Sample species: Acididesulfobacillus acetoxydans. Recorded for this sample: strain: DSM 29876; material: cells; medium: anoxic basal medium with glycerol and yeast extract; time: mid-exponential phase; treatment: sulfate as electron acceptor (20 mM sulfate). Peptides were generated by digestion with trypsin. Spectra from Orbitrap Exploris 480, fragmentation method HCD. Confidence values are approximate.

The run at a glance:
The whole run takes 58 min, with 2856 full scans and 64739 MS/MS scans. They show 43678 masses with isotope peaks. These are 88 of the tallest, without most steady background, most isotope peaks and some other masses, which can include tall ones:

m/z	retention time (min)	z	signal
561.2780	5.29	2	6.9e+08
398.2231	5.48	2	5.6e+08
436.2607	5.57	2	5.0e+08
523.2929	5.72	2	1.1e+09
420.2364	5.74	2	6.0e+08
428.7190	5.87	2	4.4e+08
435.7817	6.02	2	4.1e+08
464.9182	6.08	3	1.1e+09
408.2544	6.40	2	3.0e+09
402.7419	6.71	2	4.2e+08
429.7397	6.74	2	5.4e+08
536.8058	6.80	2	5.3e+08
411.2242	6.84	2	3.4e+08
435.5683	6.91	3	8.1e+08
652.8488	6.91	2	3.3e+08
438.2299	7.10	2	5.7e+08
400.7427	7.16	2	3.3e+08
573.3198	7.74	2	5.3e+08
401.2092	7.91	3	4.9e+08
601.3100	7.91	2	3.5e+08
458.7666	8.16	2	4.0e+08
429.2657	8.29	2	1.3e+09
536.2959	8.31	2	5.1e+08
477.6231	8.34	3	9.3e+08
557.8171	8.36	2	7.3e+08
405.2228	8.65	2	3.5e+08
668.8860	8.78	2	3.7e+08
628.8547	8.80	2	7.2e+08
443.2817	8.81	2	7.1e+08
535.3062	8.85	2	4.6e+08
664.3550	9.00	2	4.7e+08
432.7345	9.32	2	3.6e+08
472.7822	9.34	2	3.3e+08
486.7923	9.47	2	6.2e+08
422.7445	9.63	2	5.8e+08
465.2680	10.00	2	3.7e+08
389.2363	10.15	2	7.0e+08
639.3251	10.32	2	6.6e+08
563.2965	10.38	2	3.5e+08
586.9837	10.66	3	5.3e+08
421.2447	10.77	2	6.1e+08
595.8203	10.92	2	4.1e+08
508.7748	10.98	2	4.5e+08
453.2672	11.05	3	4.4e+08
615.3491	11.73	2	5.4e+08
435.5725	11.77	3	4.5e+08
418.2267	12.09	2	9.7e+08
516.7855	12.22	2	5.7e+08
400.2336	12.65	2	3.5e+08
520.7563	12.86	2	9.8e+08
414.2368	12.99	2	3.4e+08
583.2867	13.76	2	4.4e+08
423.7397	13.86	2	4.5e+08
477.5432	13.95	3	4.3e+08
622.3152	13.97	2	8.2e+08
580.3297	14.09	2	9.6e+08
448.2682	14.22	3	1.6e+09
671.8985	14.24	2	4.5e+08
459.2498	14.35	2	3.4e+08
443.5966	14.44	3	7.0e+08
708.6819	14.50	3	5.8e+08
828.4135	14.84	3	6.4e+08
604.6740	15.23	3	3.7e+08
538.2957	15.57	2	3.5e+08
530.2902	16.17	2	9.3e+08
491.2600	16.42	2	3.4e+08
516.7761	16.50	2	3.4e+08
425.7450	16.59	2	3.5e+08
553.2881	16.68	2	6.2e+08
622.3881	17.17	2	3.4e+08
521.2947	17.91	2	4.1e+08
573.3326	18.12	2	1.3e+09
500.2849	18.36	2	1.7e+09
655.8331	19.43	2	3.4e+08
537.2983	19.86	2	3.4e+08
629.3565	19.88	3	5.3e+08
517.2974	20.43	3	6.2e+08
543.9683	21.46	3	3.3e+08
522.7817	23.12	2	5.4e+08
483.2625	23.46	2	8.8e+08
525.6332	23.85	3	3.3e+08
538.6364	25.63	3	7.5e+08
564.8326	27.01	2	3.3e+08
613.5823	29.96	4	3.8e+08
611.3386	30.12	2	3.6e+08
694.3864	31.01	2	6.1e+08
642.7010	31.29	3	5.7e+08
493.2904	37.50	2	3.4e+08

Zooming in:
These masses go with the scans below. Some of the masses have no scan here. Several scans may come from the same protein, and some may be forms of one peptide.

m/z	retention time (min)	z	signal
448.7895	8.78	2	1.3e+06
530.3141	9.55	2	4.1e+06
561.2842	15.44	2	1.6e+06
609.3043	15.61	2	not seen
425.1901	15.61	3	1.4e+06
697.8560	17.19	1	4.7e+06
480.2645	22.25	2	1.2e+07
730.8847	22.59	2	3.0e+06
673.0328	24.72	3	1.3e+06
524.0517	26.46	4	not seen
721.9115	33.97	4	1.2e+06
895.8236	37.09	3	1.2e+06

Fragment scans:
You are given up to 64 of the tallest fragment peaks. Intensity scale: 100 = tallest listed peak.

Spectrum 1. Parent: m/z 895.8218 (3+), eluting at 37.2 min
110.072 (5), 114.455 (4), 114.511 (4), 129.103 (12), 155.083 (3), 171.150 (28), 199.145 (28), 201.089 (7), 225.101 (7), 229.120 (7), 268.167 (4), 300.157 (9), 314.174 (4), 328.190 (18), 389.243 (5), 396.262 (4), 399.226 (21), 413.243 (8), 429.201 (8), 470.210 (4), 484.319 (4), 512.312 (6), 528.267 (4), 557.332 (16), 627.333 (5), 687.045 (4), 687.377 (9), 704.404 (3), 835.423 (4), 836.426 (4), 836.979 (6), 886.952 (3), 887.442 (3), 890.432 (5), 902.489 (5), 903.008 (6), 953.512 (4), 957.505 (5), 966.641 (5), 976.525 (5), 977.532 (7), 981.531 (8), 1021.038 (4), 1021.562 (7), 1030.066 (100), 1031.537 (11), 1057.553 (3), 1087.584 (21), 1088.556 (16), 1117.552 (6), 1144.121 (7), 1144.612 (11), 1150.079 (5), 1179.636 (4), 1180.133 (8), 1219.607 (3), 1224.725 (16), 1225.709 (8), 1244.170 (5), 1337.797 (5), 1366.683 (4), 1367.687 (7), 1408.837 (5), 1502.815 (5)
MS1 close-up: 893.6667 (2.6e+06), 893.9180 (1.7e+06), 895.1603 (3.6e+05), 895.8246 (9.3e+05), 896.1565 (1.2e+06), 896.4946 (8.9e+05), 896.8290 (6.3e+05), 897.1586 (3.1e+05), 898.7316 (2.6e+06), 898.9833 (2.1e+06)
Putative peptide: VVEALDPGTMTYALPRPAVFPALEK, probability 99%
Source protein: 3-hydroxyacyl-CoA dehydrogenase, NAD binding domain protein (DEACI_1576, A0A8S0WYR0)
What each peak is: y19²⁺ 1030.066; a2 171.150; b2 199.145; b4 399.226; y20²⁺ 1087.584; b3 328.190; y5 557.332; y11 1224.725; y1-H2O 129.103; internal VEA 300.157; y6-NH3 687.377; internal EALD 429.201; y18²⁺ 981.531; y22²⁺+i 1180.133; internal VEAL 413.243; internal EA 201.089; y19-NH3²⁺ 1021.562; internal VE 229.120; y21²⁺ 1144.121; b5 512.312; y15²⁺ 836.979; y13 1408.837; y23²⁺ 1244.170; y3 389.243; y16²⁺ 902.489; b6 627.333; y12 1337.797; a5 484.319; internal PAV 268.167; y22²⁺ 1179.636; internal EAL 314.174; y19-H2O²⁺ 1021.038; internal PG 155.083; y6 704.404

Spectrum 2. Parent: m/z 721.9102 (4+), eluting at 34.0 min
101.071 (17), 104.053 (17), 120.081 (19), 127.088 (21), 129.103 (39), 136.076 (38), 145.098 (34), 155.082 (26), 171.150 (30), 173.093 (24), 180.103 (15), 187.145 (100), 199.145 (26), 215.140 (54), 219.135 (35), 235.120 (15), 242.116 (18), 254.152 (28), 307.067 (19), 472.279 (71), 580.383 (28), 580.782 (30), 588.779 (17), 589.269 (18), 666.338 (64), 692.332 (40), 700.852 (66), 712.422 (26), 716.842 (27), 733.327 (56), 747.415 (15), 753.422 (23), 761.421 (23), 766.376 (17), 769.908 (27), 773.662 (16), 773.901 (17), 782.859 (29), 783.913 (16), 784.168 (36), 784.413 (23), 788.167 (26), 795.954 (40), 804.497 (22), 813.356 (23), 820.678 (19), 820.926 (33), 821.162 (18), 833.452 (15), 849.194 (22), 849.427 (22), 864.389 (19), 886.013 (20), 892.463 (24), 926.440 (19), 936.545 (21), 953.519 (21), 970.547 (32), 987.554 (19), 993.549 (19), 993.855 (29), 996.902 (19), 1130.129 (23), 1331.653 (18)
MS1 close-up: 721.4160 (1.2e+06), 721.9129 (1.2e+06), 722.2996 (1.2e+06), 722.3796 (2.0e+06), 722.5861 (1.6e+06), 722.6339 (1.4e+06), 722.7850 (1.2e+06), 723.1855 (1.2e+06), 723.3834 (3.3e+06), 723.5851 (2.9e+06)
Putative peptide: VVEALDPGTMTYALPRPAVFPALEKAK, probability 60%
Source protein: 3-hydroxyacyl-CoA dehydrogenase, NAD binding domain protein (DEACI_1576, A0A8S0WYR0), if the peptide is right
What each peak is: y1-H2O 129.103; immonium Y 136.076; a2 171.150; y13²⁺ 712.422; b2 199.145; y21³⁺ 753.422; y15²⁺ 804.497; b16-NH3²⁺ 849.427; y17²⁺ 936.545; y16²⁺ 886.013; immonium F 120.081; y18-NH3²⁺ 993.549; immonium M 104.053

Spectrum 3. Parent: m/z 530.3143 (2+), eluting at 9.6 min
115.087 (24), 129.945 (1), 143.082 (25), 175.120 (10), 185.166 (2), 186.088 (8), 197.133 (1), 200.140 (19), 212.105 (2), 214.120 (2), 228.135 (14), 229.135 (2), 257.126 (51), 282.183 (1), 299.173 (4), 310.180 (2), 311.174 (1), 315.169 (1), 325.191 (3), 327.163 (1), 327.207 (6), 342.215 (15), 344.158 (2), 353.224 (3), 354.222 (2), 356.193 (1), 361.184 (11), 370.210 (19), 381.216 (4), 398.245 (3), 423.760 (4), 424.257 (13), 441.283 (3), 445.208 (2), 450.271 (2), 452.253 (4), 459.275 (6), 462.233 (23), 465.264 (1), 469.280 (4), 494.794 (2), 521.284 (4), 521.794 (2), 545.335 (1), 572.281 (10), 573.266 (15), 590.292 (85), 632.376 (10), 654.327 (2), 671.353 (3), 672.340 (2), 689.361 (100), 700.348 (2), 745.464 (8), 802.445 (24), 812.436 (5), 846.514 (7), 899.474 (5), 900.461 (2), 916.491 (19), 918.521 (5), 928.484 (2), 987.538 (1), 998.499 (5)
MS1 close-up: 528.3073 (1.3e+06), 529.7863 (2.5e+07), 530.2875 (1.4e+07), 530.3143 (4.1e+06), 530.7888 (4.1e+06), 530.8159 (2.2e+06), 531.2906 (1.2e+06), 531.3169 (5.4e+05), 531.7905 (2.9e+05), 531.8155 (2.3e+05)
Putative peptide: AAATLSEKIR, probability 99%
Source protein: 3-hydroxyacyl-CoA dehydrogenase, NAD binding domain protein (DEACI_1576, A0A8S0WYR0)
What each peak is: b2 143.082; a2 115.087; y5 632.376; y1 175.120; y6 745.464; y7 846.514; y8²⁺ 459.275; y7²⁺ 423.760; y8-H2O²⁺ 450.271; parent-NH3²⁺ 521.794; y9²⁺ 494.794; b3 214.120; y4 545.335; b4 315.169
Another precursor seems to contribute: AANLVQTGER, charge 2, m/z 529.79; its peaks: b3 257.126; y3 361.184; b4 370.210; y4 462.233; b5 469.280; y5 590.292; y6 689.361; y7 802.445; y8 916.491

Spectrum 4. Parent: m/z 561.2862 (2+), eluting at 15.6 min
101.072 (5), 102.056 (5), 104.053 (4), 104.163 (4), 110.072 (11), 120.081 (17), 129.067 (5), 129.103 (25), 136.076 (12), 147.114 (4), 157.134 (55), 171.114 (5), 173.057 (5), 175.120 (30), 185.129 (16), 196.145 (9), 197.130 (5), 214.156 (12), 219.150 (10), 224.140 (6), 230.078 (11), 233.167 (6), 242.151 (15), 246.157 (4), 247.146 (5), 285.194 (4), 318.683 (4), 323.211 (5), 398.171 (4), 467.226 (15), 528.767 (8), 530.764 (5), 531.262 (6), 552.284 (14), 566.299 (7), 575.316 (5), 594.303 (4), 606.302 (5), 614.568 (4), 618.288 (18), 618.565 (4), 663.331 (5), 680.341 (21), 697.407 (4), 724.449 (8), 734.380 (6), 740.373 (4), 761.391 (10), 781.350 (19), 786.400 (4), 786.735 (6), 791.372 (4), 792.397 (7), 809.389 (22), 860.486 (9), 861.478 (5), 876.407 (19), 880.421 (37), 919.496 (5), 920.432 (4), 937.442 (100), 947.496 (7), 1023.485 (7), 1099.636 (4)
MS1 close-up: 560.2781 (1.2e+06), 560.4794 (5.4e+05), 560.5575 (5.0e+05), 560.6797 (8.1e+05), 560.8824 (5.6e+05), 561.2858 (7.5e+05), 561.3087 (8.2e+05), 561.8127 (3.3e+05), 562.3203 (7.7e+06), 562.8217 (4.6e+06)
Putative peptide: ALGAENVYER, probability 99%
Source protein: Adenylyl-sulfate reductase (DEACI_0465, A0A8S0XAH9)
What each peak is: y8 937.442; a2 157.134; y7 880.421; y1 175.120; y6 809.389; y5 680.341; b2 185.129; b3 242.151; y3 467.226; parent-H2O²⁺ 552.284; immonium Y 136.076; a3 214.156; y4 566.299; b3-H2O 224.140; internal GA 129.067; internal GA-CO 101.072; internal LG 171.114; immonium E 102.056; y6-H2O 791.372

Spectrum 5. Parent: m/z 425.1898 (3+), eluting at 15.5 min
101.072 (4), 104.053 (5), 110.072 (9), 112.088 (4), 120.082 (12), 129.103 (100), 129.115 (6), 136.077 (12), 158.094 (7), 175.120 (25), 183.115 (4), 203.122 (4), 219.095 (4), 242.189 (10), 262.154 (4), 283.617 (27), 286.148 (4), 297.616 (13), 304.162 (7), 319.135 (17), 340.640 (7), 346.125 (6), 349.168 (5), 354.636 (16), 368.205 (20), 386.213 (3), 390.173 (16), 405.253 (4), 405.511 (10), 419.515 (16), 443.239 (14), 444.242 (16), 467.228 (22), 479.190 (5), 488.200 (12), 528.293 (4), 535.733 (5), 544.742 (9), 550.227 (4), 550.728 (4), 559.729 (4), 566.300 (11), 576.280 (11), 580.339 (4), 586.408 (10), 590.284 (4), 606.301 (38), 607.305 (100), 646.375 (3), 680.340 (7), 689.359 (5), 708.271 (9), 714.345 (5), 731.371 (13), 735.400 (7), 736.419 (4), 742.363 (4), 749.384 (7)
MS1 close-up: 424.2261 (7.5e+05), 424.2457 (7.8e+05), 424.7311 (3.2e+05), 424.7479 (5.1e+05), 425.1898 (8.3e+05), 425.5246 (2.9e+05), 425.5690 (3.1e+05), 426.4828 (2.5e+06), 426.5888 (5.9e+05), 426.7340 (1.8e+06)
Compared with scan 4, the neutral mass is about 151.99 Da heavier. The peaks in common include that scan's y1, y3, y4 and y5.
Putative peptide: NALGAENVYER and a calcium ion in place of two protons (+37.947 Da), position not fixed by the fragments, probability 90%
Source protein: Adenylyl-sulfate reductase (DEACI_0465, A0A8S0XAH9)
What each peak is: y1 175.120; y3 467.228; parent-NH3³⁺ 419.515; immonium Y 136.077; y8²⁺ 488.200; y4 566.300; y9²⁺ 544.742; b7 708.271; y2 304.162; y5 680.340; a2 158.094; immonium R 129.115; y9-H2O²⁺ 535.733; y8-H2O²⁺ 479.190; immonium R-NH3 112.088; y2-H2O 286.148

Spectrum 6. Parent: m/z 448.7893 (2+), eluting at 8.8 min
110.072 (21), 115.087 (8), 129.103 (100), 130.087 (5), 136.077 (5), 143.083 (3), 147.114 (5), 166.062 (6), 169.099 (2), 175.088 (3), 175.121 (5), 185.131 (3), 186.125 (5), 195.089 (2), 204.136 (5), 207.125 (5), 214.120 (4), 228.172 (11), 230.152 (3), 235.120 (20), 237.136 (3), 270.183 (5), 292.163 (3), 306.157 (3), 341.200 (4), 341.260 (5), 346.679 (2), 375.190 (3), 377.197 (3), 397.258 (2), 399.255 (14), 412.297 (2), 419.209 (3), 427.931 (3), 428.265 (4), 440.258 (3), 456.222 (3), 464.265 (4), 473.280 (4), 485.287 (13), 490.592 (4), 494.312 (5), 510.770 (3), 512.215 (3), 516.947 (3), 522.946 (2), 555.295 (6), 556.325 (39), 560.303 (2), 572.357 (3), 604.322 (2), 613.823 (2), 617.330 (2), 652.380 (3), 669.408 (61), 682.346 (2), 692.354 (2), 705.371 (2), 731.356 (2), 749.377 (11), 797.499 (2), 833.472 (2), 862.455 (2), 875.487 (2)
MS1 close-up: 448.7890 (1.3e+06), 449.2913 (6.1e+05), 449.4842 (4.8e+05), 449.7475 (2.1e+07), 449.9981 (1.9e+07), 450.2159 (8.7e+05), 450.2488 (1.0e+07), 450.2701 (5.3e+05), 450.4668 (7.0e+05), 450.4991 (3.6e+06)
Putative peptide: VKIAGPGVR, probability 99%
Source protein: 3-hydroxyacyl-CoA dehydrogenase, NAD binding domain protein (DEACI_1576, A0A8S0WYR0)
What each peak is: y7 669.408; y6 556.325; y8²⁺ 399.255; y5 485.287; b2 228.172; b3 341.260; y1 175.121; y4 428.265; y7-NH3 652.380; y8 797.499; b4 412.297
Another precursor seems to contribute: TKPHVNVGTIGHVDHGK, charge 4, m/z 449.75; its peaks: y1 147.114; y2 204.136; b2 230.152; y4 456.222; b4 464.265; y5 555.295; y6 692.354; y7 749.377; b8 833.472; y8 862.455

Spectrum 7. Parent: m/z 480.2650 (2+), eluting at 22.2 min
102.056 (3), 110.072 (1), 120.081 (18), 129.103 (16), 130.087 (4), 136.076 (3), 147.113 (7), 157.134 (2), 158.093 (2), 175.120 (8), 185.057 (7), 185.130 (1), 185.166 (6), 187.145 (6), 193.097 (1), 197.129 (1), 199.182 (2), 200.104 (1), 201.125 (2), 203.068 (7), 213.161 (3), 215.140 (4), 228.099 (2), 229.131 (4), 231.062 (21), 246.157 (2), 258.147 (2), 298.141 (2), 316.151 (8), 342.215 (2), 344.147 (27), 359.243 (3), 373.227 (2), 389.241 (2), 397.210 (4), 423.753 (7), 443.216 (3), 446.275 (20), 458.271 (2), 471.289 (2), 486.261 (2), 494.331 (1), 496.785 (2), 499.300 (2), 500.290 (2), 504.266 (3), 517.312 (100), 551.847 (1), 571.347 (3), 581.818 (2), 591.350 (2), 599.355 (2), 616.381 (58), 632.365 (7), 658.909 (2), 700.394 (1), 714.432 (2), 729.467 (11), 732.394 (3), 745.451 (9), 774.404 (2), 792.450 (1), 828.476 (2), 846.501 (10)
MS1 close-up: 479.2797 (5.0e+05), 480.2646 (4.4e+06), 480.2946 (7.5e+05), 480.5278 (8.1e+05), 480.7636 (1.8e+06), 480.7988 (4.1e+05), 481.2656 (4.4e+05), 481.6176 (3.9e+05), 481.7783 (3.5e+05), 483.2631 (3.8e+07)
Putative peptide: DDLVASIAR, probability 99%
Source protein: Adenylyl-sulfate reductase (DEACI_0465, A0A8S0XAH9)
What each peak is: y5 517.312; y6 616.381; b3 344.147; b2 231.062; y4 446.275; y7 729.467; a3 316.151; y1 175.120; a2 203.068; internal LV-CO 185.166; y2-NH3 229.131; y3 359.243; b4 443.216; internal LV 213.161; internal IA-CO 157.134; y5-H2O 499.300; y6-NH3 599.355; internal SI 201.125; y5-NH3 500.290; y1-NH3 158.093; y3-NH3 342.215; y2 246.157; internal VAS 258.147; internal IA 185.130

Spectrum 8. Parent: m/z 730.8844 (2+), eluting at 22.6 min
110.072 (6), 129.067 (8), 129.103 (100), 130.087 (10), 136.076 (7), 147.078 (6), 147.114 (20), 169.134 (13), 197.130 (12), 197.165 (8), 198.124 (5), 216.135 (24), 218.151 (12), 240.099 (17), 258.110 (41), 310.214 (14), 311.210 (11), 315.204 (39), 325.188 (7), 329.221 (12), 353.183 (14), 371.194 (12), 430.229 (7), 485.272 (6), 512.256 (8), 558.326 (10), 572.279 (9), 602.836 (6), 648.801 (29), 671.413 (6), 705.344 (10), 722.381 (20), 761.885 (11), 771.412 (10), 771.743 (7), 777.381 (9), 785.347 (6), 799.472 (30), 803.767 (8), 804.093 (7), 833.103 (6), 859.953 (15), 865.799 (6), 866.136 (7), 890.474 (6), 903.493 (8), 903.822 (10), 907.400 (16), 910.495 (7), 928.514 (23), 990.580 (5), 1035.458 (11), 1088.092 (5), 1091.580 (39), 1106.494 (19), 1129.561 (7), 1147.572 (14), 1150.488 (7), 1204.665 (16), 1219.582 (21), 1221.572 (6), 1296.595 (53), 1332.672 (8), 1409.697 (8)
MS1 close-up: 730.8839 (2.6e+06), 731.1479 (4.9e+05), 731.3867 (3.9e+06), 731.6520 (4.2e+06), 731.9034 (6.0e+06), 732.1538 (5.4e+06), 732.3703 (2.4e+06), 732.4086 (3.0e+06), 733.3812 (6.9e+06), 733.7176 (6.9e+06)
Putative peptide: KLLAQGYDSFYR, probability 90%
Source protein: 3-hydroxyacyl-CoA dehydrogenase, NAD binding domain protein (DEACI_1576, A0A8S0WYR0)
What each peak is: y10 1219.582; y9 1106.494; y7 907.400; y8 1035.458; y11 1332.672; immonium Y 136.076

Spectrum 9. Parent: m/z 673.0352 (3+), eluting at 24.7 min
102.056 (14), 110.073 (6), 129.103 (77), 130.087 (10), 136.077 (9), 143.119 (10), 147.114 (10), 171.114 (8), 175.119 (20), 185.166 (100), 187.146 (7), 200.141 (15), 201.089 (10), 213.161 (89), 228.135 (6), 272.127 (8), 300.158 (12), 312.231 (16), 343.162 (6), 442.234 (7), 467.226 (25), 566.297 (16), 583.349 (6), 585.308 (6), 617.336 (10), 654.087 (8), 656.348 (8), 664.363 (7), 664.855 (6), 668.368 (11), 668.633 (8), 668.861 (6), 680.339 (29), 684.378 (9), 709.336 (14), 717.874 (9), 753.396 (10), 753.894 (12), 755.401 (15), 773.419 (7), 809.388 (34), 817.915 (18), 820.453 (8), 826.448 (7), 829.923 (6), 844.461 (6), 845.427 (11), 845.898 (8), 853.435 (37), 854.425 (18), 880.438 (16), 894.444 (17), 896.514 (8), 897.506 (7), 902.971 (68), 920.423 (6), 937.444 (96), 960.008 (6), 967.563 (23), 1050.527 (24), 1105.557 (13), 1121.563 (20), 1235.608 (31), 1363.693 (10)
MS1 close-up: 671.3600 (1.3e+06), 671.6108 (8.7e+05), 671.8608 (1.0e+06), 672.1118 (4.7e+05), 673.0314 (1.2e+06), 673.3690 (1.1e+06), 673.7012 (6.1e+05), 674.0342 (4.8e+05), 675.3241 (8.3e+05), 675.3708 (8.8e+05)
Against scan 4, the neutral mass is about 895.53 Da heavier. The peaks in common include that scan's y1, y3, y4, y5, y6 and y8.
Putative peptide: VIVAEAAKNALGAENVYER, probability 99%
Source protein: Adenylyl-sulfate reductase (DEACI_0465, A0A8S0XAH9)
What each peak is: a2 185.166; y8 937.444; b2 213.161; y17²⁺ 902.971; y16²⁺ 853.435; y6 809.388; y11 1235.608; y5 680.339; y3 467.226; y9 1050.527; b10 967.563; y10 1121.563; y1 175.119; y15²⁺ 817.915; y4 566.297; b3 312.231; internal AK 200.141; immonium E 102.056; y14²⁺+i 753.894; internal VAE 300.158; y14²⁺ 753.396; internal VA-CO 143.119; y12 1363.693; internal AE 201.089; y13²⁺ 717.874; immonium Y 136.077; internal AEA 272.127; internal VA 171.114; b6 583.349; y8-NH3 920.423; internal ENV 343.162

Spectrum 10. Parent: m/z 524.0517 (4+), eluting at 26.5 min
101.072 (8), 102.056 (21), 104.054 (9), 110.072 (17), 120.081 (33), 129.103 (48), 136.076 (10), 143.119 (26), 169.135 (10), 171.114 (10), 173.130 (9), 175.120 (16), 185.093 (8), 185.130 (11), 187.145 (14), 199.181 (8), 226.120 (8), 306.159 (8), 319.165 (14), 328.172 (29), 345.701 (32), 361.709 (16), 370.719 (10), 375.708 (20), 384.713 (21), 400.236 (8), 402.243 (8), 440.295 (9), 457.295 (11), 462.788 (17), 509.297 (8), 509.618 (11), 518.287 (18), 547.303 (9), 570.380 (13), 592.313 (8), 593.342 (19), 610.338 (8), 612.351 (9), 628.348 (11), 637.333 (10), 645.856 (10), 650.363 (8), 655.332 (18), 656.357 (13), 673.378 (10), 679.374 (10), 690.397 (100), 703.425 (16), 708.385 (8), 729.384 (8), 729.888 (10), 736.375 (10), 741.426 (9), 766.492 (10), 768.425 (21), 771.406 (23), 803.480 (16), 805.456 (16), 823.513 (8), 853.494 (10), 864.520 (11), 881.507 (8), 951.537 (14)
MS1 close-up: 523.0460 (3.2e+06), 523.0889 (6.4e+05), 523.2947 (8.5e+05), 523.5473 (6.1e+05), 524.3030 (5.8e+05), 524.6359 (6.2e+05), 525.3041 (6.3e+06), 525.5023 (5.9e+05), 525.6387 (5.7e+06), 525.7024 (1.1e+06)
Putative peptide: SGLRVEEVDALTGPVLGRPK, probability 90%
Source protein: 3-hydroxyacyl-CoA dehydrogenase, NAD binding domain protein (DEACI_1576, A0A8S0WYR0)
What each peak is: y1-H2O 129.103; b7 771.406; immonium E 102.056; b13-H2O²⁺ 655.332; y9²⁺ 462.788; y5 570.380; y4 457.295; y7 766.492; y12²⁺ 612.351; y8 823.513

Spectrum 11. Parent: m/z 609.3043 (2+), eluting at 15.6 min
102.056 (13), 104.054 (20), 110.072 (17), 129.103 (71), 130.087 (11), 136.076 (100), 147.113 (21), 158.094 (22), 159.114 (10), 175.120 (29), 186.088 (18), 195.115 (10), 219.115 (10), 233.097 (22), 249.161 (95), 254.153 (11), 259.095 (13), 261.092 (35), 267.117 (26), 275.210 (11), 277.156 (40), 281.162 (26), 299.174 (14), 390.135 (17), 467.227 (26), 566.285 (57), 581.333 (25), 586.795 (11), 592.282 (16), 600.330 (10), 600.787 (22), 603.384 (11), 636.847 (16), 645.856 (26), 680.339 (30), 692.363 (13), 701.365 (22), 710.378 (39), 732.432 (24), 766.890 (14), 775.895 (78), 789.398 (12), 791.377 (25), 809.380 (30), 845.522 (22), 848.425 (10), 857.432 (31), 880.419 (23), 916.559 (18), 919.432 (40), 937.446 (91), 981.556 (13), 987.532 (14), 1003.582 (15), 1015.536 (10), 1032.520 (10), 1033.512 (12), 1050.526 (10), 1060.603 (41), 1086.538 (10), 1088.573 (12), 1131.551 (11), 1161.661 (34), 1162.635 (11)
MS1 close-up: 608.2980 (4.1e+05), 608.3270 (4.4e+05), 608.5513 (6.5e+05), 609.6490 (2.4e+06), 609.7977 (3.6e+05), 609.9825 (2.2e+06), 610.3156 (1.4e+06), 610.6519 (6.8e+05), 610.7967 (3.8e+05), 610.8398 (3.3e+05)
Putative peptide: none found

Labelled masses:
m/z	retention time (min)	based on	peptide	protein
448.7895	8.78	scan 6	VKIAGPGVR	3-hydroxyacyl-CoA dehydrogenase, NAD binding domain protein (A0A8S0WYR0)
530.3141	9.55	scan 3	AAATLSEKIR	3-hydroxyacyl-CoA dehydrogenase, NAD binding domain protein (A0A8S0WYR0)
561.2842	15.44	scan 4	ALGAENVYER	Adenylyl-sulfate reductase (A0A8S0XAH9)
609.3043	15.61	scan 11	not assigned	-
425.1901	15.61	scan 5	NALGAENVYER and a calcium ion in place of two protons (+37.947 Da), position not fixed by the fragments	Adenylyl-sulfate reductase (A0A8S0XAH9)
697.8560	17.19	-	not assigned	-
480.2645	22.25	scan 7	DDLVASIAR	Adenylyl-sulfate reductase (A0A8S0XAH9)
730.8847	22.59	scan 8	KLLAQGYDSFYR	3-hydroxyacyl-CoA dehydrogenase, NAD binding domain protein (A0A8S0WYR0)
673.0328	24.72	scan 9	VIVAEAAKNALGAENVYER	Adenylyl-sulfate reductase (A0A8S0XAH9)
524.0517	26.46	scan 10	SGLRVEEVDALTGPVLGRPK	3-hydroxyacyl-CoA dehydrogenase, NAD binding domain protein (A0A8S0WYR0)
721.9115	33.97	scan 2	VVEALDPGTMTYALPRPAVFPALEKAK (uncertain)	3-hydroxyacyl-CoA dehydrogenase, NAD binding domain protein (A0A8S0WYR0), if the peptide is right
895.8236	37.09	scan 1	VVEALDPGTMTYALPRPAVFPALEK	3-hydroxyacyl-CoA dehydrogenase, NAD binding domain protein (A0A8S0WYR0)

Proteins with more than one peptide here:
- Scans 1, 3, 6, 8 and 10: 5 peptides of 3-hydroxyacyl-CoA dehydrogenase, NAD binding domain protein (DEACI_1576, A0A8S0WYR0). These scans cover residues 226-245, 312-336, 339-348, 429-440 and 707-715 of its 795 residues. Scan 2 may belong here too.
- Scans 4, 5, 7 and 9: 4 peptides of Adenylyl-sulfate reductase (DEACI_0465, A0A8S0XAH9). These scans cover residues 92-100 and 141-159 of its 629 residues.